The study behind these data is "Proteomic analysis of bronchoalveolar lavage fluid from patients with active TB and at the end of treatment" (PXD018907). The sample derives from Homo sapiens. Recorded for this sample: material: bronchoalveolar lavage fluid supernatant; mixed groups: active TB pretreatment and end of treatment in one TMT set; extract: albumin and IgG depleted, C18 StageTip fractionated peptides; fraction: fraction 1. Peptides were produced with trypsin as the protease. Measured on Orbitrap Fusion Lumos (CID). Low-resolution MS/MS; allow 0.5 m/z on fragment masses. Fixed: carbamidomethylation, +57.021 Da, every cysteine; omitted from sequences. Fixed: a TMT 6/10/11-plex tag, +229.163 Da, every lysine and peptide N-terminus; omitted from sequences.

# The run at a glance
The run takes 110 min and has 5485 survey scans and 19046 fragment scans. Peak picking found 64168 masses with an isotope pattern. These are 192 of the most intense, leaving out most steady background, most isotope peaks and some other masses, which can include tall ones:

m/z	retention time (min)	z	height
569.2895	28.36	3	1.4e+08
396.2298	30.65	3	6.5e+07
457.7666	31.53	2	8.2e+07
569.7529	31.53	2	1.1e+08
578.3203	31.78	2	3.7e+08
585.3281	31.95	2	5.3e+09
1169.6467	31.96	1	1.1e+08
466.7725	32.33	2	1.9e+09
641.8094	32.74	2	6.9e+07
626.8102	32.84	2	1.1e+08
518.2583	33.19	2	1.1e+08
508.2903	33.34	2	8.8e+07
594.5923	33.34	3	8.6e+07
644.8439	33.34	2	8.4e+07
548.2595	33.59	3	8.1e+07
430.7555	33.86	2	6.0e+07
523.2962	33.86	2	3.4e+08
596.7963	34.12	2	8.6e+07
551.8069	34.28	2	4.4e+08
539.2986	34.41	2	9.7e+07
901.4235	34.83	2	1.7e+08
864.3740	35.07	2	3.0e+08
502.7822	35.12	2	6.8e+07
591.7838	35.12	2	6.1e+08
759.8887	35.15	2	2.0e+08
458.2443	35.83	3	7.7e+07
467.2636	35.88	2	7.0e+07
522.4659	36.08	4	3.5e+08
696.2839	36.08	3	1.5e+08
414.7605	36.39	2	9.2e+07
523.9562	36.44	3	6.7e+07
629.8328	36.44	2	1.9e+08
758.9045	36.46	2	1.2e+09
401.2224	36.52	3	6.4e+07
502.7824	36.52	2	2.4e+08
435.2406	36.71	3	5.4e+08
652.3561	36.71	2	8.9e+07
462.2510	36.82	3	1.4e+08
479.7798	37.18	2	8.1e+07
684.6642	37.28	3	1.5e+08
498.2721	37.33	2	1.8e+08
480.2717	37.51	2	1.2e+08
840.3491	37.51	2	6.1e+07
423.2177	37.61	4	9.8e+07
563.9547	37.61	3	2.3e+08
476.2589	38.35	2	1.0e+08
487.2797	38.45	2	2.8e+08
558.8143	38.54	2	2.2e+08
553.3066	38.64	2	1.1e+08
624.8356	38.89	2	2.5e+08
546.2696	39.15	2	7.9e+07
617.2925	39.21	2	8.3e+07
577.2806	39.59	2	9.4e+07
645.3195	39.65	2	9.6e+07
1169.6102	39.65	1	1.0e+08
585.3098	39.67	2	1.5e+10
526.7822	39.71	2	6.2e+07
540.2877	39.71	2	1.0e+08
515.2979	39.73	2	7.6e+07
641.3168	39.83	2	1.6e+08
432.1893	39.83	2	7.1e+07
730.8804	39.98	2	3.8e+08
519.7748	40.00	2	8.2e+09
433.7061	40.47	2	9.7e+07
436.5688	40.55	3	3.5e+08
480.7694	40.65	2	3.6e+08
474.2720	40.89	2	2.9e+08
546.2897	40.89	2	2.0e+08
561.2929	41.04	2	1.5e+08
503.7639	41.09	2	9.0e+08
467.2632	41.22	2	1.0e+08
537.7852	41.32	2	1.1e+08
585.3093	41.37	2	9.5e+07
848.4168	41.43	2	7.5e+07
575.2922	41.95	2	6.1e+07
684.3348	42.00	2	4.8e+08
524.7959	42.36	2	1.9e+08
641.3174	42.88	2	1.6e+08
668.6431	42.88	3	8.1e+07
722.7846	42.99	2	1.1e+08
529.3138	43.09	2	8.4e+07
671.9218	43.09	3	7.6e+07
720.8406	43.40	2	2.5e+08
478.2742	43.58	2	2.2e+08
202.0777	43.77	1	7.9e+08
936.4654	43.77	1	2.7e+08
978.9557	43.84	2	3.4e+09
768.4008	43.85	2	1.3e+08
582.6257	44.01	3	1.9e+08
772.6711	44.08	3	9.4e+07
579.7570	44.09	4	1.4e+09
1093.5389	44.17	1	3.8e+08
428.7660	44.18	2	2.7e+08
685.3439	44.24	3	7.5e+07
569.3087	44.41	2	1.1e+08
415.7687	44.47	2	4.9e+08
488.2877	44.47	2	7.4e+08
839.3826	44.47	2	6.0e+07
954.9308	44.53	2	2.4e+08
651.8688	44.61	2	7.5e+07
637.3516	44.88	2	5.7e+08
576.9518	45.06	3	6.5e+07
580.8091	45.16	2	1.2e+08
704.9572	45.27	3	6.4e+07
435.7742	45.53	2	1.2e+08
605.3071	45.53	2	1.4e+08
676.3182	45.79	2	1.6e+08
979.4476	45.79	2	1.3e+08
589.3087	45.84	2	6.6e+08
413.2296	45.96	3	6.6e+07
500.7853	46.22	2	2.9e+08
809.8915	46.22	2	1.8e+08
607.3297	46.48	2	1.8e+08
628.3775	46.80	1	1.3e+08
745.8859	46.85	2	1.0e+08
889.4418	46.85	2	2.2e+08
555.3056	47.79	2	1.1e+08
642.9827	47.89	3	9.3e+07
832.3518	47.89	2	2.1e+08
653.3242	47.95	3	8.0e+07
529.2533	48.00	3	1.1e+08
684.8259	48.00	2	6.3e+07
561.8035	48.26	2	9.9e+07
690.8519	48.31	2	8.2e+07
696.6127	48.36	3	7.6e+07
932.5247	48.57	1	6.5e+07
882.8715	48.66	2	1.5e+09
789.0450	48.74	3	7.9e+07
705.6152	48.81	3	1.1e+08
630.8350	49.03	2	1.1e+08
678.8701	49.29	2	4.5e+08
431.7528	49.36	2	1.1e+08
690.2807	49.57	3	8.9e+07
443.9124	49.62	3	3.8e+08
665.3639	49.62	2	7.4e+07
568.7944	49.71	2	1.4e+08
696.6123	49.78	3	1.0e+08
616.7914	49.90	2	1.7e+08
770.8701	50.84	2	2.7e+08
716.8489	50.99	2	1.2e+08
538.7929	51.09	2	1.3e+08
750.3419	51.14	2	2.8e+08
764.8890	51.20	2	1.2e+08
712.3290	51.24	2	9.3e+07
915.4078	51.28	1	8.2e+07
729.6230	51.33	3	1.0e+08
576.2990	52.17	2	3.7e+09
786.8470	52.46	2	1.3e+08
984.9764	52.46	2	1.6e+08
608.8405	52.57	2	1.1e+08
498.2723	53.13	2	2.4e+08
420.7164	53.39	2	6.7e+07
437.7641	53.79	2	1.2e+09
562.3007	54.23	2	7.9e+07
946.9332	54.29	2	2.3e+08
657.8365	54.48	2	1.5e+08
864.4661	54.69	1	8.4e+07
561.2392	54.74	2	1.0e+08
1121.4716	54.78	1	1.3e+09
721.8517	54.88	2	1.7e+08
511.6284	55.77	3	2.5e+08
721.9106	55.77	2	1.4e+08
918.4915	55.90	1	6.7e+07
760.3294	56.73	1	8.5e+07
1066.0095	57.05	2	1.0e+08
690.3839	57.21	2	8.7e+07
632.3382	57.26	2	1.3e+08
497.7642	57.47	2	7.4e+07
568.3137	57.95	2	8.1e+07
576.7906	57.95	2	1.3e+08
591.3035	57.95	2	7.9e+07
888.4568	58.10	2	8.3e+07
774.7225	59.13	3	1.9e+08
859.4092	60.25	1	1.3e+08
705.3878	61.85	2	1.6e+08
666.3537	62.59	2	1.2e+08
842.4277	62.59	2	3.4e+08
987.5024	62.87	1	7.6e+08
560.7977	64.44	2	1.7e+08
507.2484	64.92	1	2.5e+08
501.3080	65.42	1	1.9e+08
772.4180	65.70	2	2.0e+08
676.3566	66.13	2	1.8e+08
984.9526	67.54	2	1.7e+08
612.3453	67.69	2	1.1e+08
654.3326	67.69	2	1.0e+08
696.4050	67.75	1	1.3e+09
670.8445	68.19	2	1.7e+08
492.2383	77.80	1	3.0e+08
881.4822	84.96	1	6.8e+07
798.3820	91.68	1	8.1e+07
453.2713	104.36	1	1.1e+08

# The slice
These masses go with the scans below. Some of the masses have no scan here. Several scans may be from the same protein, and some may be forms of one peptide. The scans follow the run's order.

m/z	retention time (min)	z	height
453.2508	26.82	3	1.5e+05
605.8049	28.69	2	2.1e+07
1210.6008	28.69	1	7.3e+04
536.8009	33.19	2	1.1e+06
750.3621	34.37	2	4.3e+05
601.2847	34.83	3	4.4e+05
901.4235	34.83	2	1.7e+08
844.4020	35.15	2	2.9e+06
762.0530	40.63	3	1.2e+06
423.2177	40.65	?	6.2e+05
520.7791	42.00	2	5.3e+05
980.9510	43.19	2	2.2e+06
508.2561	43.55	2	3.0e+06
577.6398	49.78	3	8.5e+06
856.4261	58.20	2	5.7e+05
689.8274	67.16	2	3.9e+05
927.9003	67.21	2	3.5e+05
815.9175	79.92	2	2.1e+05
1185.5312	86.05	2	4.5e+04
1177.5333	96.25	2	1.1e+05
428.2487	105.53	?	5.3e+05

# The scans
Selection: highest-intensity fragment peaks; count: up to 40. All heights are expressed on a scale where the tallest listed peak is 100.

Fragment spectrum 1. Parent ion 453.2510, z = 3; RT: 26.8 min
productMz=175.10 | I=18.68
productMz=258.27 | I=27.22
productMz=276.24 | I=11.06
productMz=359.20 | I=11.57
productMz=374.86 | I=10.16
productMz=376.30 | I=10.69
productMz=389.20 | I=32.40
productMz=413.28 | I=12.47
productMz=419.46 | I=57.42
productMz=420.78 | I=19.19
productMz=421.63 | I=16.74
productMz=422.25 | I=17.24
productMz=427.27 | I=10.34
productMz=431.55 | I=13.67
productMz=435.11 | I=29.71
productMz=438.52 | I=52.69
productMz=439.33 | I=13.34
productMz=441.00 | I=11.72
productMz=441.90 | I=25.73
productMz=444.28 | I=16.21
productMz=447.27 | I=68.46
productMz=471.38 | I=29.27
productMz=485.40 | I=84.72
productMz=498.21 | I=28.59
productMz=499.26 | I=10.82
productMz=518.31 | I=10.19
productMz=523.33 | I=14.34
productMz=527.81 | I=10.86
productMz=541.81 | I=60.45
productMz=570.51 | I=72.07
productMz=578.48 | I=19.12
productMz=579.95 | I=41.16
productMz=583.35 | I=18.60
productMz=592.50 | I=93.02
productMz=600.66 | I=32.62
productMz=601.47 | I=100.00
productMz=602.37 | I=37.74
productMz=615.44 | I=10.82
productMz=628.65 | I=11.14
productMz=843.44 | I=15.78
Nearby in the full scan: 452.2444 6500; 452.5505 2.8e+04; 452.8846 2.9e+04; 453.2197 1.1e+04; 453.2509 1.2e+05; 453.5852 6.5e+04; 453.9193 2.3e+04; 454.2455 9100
Top hit: ERPGGNEITR - 99%
Source protein: Fibrinogen alpha chain (FGA, P02671)
Ions assigned: {"y1": 175.10, "b2++ or y2-H2O": 258.27, "y2": 276.24, "b1": 359.20, "y3": 389.20, "b6++": 420.78, "y8++": 422.25, "p-H2O+++": 447.27, "b7++": 485.40, "b2-NH3": 498.21, "b2-NH3 isotope": 499.26, "y4": 518.31, "b8++": 541.81, "b9-H2O++": 583.35, "b9++": 592.50, "y8": 843.44}

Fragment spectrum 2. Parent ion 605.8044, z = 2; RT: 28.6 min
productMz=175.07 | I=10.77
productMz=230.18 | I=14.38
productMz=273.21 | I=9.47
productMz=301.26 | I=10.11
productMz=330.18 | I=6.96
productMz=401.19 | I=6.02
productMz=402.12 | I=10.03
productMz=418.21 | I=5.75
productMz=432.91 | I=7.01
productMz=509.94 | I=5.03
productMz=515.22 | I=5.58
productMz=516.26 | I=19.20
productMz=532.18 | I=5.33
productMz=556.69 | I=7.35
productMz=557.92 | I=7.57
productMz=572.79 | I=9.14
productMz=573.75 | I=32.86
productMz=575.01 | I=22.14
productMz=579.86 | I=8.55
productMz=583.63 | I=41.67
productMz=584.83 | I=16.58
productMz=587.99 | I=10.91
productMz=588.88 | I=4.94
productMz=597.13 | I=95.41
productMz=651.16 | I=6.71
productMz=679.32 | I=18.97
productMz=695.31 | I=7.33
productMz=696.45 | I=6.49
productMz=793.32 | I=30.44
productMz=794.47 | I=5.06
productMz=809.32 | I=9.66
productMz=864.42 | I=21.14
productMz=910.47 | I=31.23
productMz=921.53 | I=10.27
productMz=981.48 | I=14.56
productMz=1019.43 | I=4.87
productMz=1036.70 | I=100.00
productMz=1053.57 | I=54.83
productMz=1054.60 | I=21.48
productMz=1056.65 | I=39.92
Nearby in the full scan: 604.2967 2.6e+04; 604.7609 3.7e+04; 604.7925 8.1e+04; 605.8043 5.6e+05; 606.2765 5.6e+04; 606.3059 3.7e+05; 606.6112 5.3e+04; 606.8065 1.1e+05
Top hit: ATNYNAGDR - 99%
Source protein: Lysozyme C (LYZ, P61626)
Ions assigned: {"y1": 175.07, "a1": 273.21, "b1": 301.26, "y3-NH3": 330.18, "y4-NH3": 401.19, "b2": 402.12, "y4": 418.21, "y5-NH3": 515.22, "b3": 516.26, "y5": 532.18, "p-H2O++": 597.13, "b4": 679.32, "y6": 695.31, "b5": 793.32, "b5 isotope": 794.47, "y7": 809.32, "b6": 864.42, "y8": 910.47, "b7": 921.53, "b8-NH3": 1019.43, "b8": 1036.70}

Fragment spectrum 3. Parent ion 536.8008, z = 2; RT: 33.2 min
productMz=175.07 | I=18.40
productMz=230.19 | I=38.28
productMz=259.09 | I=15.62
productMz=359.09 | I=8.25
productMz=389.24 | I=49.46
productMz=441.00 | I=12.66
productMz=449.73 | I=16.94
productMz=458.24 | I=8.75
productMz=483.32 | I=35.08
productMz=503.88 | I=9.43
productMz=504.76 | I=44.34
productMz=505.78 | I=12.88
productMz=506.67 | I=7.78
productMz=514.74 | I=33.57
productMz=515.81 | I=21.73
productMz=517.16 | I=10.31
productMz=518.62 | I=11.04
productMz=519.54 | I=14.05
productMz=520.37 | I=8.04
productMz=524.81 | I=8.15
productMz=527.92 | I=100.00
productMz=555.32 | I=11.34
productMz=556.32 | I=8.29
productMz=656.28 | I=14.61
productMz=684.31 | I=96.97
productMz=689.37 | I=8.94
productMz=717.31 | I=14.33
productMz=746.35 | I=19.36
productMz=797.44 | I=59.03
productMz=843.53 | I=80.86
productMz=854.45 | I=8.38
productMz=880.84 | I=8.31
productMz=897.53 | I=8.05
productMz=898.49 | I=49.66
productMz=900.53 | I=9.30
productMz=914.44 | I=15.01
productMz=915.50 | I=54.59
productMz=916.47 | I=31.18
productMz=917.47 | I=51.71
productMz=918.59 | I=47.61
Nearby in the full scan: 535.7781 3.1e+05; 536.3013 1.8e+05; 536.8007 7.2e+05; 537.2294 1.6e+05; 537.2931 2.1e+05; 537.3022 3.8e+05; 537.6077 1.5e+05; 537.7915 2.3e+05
Top hit: PGGNEITR - 99%
Source protein: Fibrinogen alpha chain (FGA, P02671)
Ions assigned: {"y1": 175.07, "y2-NH3": 259.09, "y3": 389.24, "p-H2O++": 527.92, "b4": 555.32, "a5": 656.28, "b5": 684.31, "y6": 689.37, "y7": 746.35, "b6": 797.44, "b7": 898.49}

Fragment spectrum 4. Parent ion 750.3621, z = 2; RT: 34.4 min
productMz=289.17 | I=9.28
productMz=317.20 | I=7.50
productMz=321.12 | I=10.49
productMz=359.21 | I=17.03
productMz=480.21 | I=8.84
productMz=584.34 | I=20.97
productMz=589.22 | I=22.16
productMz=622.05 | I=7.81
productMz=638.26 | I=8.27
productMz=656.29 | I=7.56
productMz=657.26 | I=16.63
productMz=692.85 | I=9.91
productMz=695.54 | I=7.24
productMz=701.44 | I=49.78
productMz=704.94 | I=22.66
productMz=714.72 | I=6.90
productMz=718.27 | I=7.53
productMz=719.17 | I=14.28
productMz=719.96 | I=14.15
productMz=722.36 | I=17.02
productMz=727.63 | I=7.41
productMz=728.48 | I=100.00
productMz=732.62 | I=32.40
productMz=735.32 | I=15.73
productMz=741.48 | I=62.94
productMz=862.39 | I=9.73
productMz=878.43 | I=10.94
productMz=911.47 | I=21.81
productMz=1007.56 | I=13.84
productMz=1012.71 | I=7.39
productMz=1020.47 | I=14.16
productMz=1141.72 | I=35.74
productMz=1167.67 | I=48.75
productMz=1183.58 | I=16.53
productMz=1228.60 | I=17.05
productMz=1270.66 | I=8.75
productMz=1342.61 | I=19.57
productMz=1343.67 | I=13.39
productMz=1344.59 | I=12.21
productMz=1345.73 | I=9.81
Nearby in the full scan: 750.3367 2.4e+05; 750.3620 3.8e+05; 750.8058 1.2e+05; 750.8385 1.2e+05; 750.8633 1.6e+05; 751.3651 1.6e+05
Top hit: SYGTGSETESPR - 99%
Source protein: Fibrinogen alpha chain (FGA, P02671)
Ions assigned: {"a1": 289.17, "b1": 317.20, "y3": 359.21, "b2": 480.21, "y5": 589.22, "b4": 638.26, "b5": 695.54, "y6": 718.27, "p-H2O++": 741.48, "y8": 862.39, "b7": 911.47, "b8": 1012.71, "y10": 1020.47, "b9": 1141.72, "y11": 1183.58, "b10": 1228.60}

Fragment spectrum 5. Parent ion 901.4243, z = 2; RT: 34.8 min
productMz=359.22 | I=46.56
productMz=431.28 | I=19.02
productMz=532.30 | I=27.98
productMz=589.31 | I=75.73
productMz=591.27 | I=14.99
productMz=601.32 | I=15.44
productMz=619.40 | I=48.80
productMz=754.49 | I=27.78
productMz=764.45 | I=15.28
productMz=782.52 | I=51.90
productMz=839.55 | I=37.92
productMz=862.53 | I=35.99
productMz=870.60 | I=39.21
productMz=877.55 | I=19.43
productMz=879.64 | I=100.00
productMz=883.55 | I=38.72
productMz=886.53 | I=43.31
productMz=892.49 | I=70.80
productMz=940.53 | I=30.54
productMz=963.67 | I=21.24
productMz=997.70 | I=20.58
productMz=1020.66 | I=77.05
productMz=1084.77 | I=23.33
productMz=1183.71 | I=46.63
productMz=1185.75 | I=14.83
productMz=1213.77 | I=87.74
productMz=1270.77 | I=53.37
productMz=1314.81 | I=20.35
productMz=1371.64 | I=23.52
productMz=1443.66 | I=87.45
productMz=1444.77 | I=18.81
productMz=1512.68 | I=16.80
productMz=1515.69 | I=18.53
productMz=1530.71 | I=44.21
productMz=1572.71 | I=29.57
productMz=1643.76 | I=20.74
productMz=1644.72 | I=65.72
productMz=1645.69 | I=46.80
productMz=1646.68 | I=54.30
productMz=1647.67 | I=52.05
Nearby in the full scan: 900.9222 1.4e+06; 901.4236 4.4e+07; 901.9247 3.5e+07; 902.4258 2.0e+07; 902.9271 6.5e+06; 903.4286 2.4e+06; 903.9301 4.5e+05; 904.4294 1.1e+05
Compared with scan 4, this peptide measures about 302.12 Da heavier. The peaks in common include scan 4's y3, y5, y8, y10 and y11. Moved by the same mass: scan 4's b1 to 619.40 (b5 here), b2 to 782.52 (b6 here), b4 to 940.53 (b8 here), b5 to 997.70 (b9 here), b7 to 1213.77 (b11 here).
Top hit: GGSTSYGTGSETESPR - 99%
Source protein: Fibrinogen alpha chain (FGA, P02671)
Ions assigned: {"y3": 359.22, "b3": 431.28, "b4": 532.30, "y5": 589.31, "a5": 591.27, "b5-H2O": 601.32, "b5": 619.40, "a6": 754.49, "b6-H2O": 764.45, "b6": 782.52, "b7": 839.55, "y8": 862.53, "p-H2O++": 892.49, "b8": 940.53, "y9": 963.67, "b9": 997.70, "y10": 1020.66, "b10": 1084.77, "y11": 1183.71, "a11": 1185.75, "b11": 1213.77, "y12": 1270.77, "b12": 1314.81, "y13": 1371.64, "b13": 1443.66, "b13 isotope": 1444.77, "b14-H2O": 1512.68, "y15": 1515.69, "b14": 1530.71}

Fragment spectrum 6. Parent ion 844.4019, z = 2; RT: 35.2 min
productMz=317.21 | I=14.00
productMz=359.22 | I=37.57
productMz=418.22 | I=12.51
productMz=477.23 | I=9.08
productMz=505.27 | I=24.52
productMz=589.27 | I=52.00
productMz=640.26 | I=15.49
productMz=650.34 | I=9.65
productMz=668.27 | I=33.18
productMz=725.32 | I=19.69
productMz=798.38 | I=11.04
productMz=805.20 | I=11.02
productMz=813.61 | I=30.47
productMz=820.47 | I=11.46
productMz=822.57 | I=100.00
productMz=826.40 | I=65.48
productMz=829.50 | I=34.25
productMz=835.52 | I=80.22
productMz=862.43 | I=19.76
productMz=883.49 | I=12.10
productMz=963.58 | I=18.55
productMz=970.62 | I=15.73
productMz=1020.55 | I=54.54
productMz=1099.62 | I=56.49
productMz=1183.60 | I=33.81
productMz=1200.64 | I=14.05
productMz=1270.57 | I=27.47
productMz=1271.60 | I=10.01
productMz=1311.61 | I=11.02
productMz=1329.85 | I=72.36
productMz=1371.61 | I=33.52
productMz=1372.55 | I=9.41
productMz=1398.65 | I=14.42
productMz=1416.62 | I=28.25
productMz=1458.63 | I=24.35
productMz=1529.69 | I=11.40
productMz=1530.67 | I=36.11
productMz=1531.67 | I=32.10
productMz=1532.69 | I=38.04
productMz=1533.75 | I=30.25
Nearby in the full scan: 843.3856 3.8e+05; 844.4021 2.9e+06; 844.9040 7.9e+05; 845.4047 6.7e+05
Against scan 5, this peptide measures about 114.04 Da lighter. The peaks in common include scan 5's y3, y5, y8, y9, y10, y11, y12 and y13. Shifted by that mass: scan 5's b3 to 317.21 (b1 here), b4 to 418.22 (b2 here), b5 to 505.27 (b3 here), b6 to 668.27 (b4 here), b7 to 725.32 (b5 here).
Top hit: STSYGTGSETESPR - 99%
Source protein: Fibrinogen alpha chain (FGA, P02671)
Ions assigned: {"b1": 317.21, "y3": 359.22, "b2": 418.22, "a3": 477.23, "b3": 505.27, "y5": 589.27, "a4": 640.26, "b4-H2O": 650.34, "b4": 668.27, "b5": 725.32, "a6": 798.38, "y7": 805.20, "b6": 826.40, "p-H2O++": 835.52, "y8": 862.43, "b7": 883.49, "y9": 963.58, "b8": 970.62, "y10": 1020.55, "b9": 1099.62, "y11": 1183.60, "b10": 1200.64, "y12": 1270.57, "y12 isotope": 1271.60, "b11-H2O": 1311.61, "y13": 1371.61, "y13 isotope": 1372.55, "b12-H2O": 1398.65, "b12": 1416.62}

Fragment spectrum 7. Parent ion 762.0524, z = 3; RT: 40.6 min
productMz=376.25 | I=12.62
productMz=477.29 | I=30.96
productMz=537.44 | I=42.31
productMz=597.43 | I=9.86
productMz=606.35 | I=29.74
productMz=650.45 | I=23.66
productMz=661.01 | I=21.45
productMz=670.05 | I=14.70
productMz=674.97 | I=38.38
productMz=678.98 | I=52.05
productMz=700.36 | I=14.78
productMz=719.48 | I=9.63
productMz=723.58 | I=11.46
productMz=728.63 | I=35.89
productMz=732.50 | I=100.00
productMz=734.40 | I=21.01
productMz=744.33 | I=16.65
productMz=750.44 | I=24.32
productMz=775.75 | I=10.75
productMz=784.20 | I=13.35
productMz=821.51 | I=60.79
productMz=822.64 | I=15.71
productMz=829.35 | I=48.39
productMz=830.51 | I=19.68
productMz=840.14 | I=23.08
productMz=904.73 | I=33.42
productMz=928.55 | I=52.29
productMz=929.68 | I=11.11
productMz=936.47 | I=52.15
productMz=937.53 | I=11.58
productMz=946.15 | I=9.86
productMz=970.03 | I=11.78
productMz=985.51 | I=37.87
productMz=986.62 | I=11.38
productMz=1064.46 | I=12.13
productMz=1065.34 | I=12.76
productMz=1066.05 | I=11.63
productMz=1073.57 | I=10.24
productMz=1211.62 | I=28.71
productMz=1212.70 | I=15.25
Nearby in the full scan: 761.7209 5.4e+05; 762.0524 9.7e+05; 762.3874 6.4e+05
Top hit: VQNEEVGPEHDSQETK - 99%
Source protein: CapZ-interacting protein (RCSD1, Q6JBY9)
Ions assigned: {"y1": 376.25, "y2": 477.29, "y7++": 537.44, "b9-H2O++": 597.43, "y3": 606.35, "y9++": 650.45, "b10++": 674.97, "y10++": 678.98, "b4": 700.36, "y11-H2O++": 719.48, "b11-H2O++": 723.58, "y11++": 728.63, "b11++": 732.50, "y4": 734.40, "b12++": 775.75, "y5": 821.51, "y5 isotope": 822.64, "b5": 829.35, "b5 isotope": 830.51, "b13++": 840.14, "b14++": 904.73, "b6": 928.55, "b6 isotope": 929.68, "y6": 936.47, "y6 isotope": 937.53, "b15-H2O++": 946.15, "b7": 985.51, "b7 isotope": 986.62, "y7": 1073.57, "b9": 1211.62, "b9 isotope": 1212.70}

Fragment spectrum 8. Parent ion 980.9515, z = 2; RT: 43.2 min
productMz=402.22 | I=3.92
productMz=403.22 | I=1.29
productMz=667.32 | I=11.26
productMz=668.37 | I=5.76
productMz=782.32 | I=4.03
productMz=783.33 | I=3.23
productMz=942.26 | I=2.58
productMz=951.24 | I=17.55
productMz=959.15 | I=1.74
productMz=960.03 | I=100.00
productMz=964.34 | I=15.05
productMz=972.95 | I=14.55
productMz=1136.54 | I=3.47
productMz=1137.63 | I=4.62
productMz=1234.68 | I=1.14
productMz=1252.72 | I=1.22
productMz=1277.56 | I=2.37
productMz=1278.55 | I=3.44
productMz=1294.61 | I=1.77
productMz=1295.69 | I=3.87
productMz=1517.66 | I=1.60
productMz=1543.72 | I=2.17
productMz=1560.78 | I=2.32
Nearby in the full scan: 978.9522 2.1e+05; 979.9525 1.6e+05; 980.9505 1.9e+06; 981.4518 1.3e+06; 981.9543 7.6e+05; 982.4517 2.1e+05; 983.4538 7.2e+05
Top hit: GDFSSANN[Deamidated]RDNTYNR - 30%; or GDFSSAN[Deamidated]NRDNTYNR - 20%
Localization is not certain.
Source protein: Fibrinogen alpha chain (FGA, P02671), if the peptide is right
Ions assigned, assuming the first: {"b2": 402.22, "b2 isotope": 403.22, "y5": 667.32, "y5 isotope": 668.37, "y6": 782.32, "b10-NH3": 1277.56, "b10": 1294.61}

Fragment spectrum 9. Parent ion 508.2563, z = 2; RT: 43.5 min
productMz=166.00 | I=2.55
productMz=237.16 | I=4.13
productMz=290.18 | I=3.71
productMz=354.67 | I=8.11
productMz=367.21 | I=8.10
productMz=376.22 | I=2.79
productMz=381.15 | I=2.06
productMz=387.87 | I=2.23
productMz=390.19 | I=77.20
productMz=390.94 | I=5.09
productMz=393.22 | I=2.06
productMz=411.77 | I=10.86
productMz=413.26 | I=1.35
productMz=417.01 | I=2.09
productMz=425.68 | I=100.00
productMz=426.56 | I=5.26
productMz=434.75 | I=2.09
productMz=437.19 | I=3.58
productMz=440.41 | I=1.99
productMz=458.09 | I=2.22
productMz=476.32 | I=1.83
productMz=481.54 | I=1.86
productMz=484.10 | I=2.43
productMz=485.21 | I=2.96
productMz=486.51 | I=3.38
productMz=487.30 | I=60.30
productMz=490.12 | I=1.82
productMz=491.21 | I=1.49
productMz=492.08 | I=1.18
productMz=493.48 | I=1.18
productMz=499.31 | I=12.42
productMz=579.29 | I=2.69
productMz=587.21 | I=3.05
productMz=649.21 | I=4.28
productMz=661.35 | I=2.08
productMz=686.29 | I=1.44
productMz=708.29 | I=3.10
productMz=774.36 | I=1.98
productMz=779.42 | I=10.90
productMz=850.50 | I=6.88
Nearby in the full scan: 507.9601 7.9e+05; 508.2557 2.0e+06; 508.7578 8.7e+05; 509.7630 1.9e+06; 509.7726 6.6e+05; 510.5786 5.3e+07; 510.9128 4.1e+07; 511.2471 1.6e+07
Top hit: HPDEAAF - 98%
Source protein: Fibrinogen alpha chain (FGA, P02671)
Ions assigned: {"y1": 166.00, "y2": 237.16, "y3-H2O": 290.18, "b4++": 354.67, "b1": 367.21, "b5++": 390.19, "b6++": 425.68, "y4": 437.19, "p-H2O++": 499.31, "b3": 579.29, "y6": 649.21, "b4": 708.29, "b5": 779.42, "b6": 850.50}

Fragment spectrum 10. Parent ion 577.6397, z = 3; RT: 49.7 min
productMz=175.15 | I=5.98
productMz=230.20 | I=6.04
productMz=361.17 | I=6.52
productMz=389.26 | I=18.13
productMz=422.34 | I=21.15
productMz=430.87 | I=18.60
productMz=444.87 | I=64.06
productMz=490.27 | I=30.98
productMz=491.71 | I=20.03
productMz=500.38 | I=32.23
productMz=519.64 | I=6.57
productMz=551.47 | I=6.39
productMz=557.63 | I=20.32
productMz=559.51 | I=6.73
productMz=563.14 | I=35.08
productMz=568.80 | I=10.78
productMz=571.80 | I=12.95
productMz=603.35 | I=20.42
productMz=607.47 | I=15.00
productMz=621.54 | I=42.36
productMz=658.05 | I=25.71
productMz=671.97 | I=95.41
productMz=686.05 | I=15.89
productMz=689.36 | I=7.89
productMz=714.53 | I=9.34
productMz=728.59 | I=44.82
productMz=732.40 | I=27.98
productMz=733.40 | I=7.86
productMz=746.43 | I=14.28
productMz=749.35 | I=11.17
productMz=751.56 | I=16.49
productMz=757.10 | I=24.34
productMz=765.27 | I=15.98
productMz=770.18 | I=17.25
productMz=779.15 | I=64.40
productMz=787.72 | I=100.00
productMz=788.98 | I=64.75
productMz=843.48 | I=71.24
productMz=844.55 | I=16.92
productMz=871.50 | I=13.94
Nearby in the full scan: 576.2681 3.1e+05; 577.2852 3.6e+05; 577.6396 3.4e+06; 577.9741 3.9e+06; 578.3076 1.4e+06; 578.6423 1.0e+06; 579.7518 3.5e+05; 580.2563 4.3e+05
Compared with scan 1, this peptide measures about 373.17 Da heavier. The peaks in common include that scan's y1, y3, y8 and y8++. Moved by the same mass, divided by the ion's charge: that scan's b1 to 732.40 (b4 here), b6++ to 607.47 (b9++ here), b7++ to 671.97 (b10++ here), b8++ to 728.59 (b11++ here), b9++ to 779.15 (b12++ here).
Top hit: MELERPGGNEITR - 99%
Source protein: Fibrinogen alpha chain (FGA, P02671)
Ions assigned: {"y1": 175.15, "b1": 361.17, "y3": 389.26, "y8++": 422.34, "b5++": 444.87, "b2": 490.27, "y9++": 500.38, "p-H2O+++": 571.80, "b3": 603.35, "b9++": 607.47, "y11++": 621.54, "b10++": 671.97, "y12++": 686.05, "y6": 689.36, "b11++": 728.59, "b4": 732.40, "b4 isotope": 733.40, "y7": 746.43, "b12++": 779.15, "y8": 843.48, "y8 isotope": 844.55, "b5-NH3": 871.50}

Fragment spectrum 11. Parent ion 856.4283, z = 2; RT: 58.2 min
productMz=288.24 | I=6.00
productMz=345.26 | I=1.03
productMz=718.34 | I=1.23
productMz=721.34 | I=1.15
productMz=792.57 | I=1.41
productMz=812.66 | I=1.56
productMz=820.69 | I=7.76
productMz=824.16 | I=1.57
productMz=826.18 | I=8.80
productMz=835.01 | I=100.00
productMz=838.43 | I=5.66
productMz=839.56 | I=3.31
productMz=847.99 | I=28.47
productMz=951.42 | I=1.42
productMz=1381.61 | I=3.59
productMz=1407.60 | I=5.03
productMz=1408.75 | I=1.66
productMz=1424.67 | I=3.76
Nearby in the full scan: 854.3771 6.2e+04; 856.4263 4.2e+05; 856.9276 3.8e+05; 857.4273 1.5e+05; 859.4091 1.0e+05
Top hit: DNTYN[Deamidated]RVSEDLR - 60%; or DN[Deamidated]TYNRVSEDLR - 10%
Localization is not certain.
Source protein: Fibrinogen alpha chain (FGA, P02671), if the peptide is right
Ions assigned, assuming the first: {"y2": 288.24, "b1": 345.26, "b5": 838.43, "b5 isotope": 839.56, "b10-NH3": 1407.60, "b10-NH3 isotope": 1408.75, "b10": 1424.67}

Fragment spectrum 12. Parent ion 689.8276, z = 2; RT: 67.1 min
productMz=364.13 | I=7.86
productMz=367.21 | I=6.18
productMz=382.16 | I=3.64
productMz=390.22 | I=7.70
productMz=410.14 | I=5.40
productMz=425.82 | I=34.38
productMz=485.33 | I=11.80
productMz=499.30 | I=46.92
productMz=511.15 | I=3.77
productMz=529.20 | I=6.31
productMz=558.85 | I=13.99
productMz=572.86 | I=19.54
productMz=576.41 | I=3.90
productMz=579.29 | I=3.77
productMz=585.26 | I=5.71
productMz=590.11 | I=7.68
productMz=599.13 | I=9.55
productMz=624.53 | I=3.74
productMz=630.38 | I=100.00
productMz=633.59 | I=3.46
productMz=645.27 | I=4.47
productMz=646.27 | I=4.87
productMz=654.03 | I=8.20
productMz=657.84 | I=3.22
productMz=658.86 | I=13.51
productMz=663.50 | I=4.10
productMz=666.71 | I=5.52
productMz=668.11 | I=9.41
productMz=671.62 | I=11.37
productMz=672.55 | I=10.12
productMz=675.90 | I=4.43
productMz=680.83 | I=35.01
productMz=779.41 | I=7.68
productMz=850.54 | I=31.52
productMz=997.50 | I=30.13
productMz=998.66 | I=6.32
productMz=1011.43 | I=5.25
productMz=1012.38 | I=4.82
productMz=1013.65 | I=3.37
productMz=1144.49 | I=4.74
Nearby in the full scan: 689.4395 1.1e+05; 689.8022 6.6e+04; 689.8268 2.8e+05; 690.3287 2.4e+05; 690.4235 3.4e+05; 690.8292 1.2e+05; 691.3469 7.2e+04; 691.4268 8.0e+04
Compared with scan 9, the neutral mass is about 363.14 Da heavier. The peaks in common include that scan's b1, b3, b5, b5++, b6 and b6++. Moved by the same mass: scan 9's y1 to 529.20 (y4 here).
Top hit: HPDEAAFFDT - 99%
Source protein: Fibrinogen alpha chain (FGA, P02671)
Ions assigned: {"y3-H2O": 364.13, "b1": 367.21, "y3": 382.16, "b5++": 390.22, "b6++": 425.82, "b7++": 499.30, "y4-H2O": 511.15, "y4": 529.20, "b8++": 572.86, "b3": 579.29, "b9++": 630.38, "p-H2O++": 680.83, "b5": 779.41, "b6": 850.54, "b7": 997.50, "b7 isotope": 998.66, "b8": 1144.49}

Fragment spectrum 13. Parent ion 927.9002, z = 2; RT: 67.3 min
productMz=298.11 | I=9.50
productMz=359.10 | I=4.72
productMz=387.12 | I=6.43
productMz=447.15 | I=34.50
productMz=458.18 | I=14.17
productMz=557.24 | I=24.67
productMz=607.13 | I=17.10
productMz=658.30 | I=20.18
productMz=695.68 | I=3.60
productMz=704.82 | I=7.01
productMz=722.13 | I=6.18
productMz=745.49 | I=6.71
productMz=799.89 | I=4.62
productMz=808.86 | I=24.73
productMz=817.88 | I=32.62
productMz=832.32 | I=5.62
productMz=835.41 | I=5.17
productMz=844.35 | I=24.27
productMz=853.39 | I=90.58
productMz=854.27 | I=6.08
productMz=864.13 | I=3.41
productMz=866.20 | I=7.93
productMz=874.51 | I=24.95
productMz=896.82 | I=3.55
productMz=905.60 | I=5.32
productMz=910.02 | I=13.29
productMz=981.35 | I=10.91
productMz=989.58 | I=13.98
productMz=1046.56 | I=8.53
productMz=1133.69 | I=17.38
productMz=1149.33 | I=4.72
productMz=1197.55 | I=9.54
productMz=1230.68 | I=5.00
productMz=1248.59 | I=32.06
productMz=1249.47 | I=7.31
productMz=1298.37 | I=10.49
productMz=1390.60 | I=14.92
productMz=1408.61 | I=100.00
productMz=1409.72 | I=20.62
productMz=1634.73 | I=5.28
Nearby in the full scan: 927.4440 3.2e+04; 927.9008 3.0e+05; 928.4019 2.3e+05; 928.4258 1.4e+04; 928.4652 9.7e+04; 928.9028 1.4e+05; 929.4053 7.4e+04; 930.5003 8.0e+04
Top hit: EVVTSEDGSDCPEAM - 99%
Source protein: Fibrinogen alpha chain (FGA, P02671)
Ions assigned: {"b1": 359.10, "y4": 447.15, "b2": 458.18, "b3": 557.24, "y5": 607.13, "b4": 658.30, "y6": 722.13, "b5": 745.49, "y8": 866.20, "b6": 874.51, "y9": 981.35, "b7": 989.58, "b8": 1046.56, "b9": 1133.69, "y11": 1197.55, "b10-H2O": 1230.68, "b10": 1248.59, "b10 isotope": 1249.47, "y12": 1298.37, "b11-H2O": 1390.60, "b11": 1408.61, "b11 isotope": 1409.72, "b13": 1634.73}

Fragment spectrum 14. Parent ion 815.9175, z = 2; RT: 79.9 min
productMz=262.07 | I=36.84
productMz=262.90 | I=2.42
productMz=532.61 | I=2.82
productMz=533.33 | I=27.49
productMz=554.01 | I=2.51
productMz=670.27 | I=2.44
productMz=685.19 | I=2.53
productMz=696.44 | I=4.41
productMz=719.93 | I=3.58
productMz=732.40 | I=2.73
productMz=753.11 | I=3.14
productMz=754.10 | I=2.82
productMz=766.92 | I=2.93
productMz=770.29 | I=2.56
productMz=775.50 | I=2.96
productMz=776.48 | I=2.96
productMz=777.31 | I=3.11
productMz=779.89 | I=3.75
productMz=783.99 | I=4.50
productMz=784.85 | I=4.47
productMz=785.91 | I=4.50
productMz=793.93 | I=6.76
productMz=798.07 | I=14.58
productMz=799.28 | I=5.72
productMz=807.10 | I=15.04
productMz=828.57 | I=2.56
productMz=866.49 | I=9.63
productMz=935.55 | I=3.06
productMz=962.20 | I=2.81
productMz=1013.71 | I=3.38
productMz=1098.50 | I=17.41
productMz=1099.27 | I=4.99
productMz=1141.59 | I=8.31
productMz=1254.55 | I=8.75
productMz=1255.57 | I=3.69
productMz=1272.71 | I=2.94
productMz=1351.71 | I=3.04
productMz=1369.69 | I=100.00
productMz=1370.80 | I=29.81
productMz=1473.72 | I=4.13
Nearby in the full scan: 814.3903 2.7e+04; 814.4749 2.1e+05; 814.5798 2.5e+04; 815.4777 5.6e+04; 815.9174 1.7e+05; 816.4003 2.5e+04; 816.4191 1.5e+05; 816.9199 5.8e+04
Top hit: STDYGIFQIN[Deamidated]SR - 99%
Source protein: Lysozyme C (LYZ, P61626)
Ions assigned: {"y2": 262.07, "b3": 533.33, "b4": 696.44, "p-H2O++": 807.10, "b6": 866.49, "y8": 935.55, "b7": 1013.71, "y9": 1098.50, "b8": 1141.59, "b9": 1254.55, "b9 isotope": 1255.57, "b10-H2O": 1351.71, "b10": 1369.69, "b10 isotope": 1370.80}

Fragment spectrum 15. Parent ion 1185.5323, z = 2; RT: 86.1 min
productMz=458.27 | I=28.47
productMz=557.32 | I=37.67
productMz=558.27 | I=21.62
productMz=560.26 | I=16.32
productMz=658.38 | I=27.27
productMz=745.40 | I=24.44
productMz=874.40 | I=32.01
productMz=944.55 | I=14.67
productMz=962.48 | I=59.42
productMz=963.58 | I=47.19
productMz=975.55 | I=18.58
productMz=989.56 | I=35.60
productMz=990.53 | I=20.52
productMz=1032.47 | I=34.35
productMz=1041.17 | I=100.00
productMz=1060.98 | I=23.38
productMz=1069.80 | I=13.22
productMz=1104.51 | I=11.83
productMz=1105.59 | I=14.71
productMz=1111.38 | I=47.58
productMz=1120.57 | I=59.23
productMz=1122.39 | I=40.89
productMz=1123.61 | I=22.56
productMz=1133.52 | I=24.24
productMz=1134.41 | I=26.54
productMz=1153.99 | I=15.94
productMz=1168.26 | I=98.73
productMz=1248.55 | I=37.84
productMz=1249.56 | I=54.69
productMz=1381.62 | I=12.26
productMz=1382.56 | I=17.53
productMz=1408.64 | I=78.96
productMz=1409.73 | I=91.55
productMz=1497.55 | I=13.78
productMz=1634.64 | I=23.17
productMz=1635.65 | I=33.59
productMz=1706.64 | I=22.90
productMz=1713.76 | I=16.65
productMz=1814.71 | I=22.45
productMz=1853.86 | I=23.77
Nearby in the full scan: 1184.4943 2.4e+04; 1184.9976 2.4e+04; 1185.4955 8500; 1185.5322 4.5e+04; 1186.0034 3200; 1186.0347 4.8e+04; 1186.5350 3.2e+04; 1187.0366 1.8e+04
Against scan 13, this peptide measures about 515.26 Da heavier. Shared peaks include that scan's b4, b5, b6, b7, b9, b10, b11 and b13. Moved by the same mass: that scan's y4 to 962.48 (y9 here), y5 to 1122.39 (y10 here), y8 to 1381.62 (y13 here).
Top hit: EVVTSEDGSDCPEAM[Oxidation]DLGTL - 98%
Source protein: Fibrinogen alpha chain (FGA, P02671)
Ions assigned: {"b2": 458.27, "b3": 557.32, "b4": 658.38, "b5": 745.40, "b6": 874.40, "y9": 962.48, "b7": 989.56, "b7 isotope": 990.53, "y10-H2O": 1104.51, "a9": 1105.59, "y10": 1122.39, "b9": 1133.52, "b10": 1248.55, "y13": 1381.62, "b11": 1408.64, "b13": 1634.64}

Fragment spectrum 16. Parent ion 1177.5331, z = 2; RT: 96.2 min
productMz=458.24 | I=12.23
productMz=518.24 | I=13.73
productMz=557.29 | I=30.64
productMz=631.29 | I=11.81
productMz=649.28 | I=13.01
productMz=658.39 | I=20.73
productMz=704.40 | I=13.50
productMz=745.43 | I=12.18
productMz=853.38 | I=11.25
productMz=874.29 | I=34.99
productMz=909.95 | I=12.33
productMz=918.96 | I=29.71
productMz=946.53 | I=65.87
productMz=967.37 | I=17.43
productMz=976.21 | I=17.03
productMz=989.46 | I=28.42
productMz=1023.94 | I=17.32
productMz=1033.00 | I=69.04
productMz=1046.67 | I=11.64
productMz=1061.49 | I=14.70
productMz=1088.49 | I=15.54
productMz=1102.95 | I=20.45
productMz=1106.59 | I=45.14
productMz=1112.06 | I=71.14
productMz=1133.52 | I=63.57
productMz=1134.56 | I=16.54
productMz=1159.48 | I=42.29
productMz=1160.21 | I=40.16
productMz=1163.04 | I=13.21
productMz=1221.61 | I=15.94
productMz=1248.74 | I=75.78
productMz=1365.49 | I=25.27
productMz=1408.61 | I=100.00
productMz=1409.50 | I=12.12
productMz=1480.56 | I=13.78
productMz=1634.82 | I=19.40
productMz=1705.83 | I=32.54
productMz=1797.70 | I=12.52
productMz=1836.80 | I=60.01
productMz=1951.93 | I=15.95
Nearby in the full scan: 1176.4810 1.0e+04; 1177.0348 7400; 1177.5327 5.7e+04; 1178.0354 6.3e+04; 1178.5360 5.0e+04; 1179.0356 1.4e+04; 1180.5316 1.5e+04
Against scan 15, the neutral mass is about 16.00 Da lighter. Shared peaks include that scan's b4, b5, b6, b7, b9, b10, b11 and b13. Shifted by that mass: scan 15's y9 to 946.53, y10 to 1106.59, y13 to 1365.49.
Top hit: EVVTSEDGSDCPEAMDLGTL - 99%
Source protein: Fibrinogen alpha chain (FGA, P02671)
Ions assigned: {"b2": 458.24, "y5": 518.24, "b3": 557.29, "y6-H2O": 631.29, "y6": 649.28, "b4": 658.39, "b5": 745.43, "b6": 874.29, "y9": 946.53, "b7": 989.46, "b8": 1046.67, "y10-H2O": 1088.49, "y10": 1106.59, "b9": 1133.52, "b9 isotope": 1134.56, "y11": 1221.61, "b10": 1248.74, "y13": 1365.49, "b11": 1408.61, "b11 isotope": 1409.50, "y14": 1480.56, "b13": 1634.82, "b14": 1705.83, "y17": 1797.70, "b15": 1836.80, "b16": 1951.93}

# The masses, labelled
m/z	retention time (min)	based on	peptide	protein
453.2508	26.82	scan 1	ERPGGNEITR	FGA
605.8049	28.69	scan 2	ATNYNAGDR	LYZ
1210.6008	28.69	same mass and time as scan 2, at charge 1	ATNYNAGDR	LYZ
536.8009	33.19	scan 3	PGGNEITR	FGA
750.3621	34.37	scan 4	SYGTGSETESPR	FGA
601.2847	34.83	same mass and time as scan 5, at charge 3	GGSTSYGTGSETESPR	FGA
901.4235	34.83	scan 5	GGSTSYGTGSETESPR	FGA
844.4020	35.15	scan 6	STSYGTGSETESPR	FGA
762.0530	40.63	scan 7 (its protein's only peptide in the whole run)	VQNEEVGPEHDSQETK	RCSD1 (rests on one peptide)
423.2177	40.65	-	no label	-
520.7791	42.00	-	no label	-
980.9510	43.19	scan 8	GDFSSANN[Deamidated]RDNTYNR (only a guess)	FGA, if the peptide is right
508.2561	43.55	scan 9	HPDEAAF	FGA
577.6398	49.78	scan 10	MELERPGGNEITR	FGA
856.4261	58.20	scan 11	DNTYN[Deamidated]RVSEDLR (uncertain)	FGA, if the peptide is right
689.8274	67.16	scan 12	HPDEAAFFDT	FGA
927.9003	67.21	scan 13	EVVTSEDGSDCPEAM	FGA
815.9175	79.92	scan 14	STDYGIFQIN[Deamidated]SR	LYZ
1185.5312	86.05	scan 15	EVVTSEDGSDCPEAM[Oxidation]DLGTL	FGA
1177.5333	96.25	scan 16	EVVTSEDGSDCPEAMDLGTL	FGA
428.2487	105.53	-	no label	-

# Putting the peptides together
- Scans 1, 3, 4, 5, 6, 9, 10, 12, 13, 15 and 16: 10 peptides of Fibrinogen alpha chain (FGA, P02671). These scans cover residues 259-287, 481-500 and 513-522 of its 866 residues. Scans 8 and 11 may belong here too.
- Scans 2 and 14: 2 peptides of Lysozyme C (LYZ, P61626). These scans cover residues 60-80 of its 148 residues.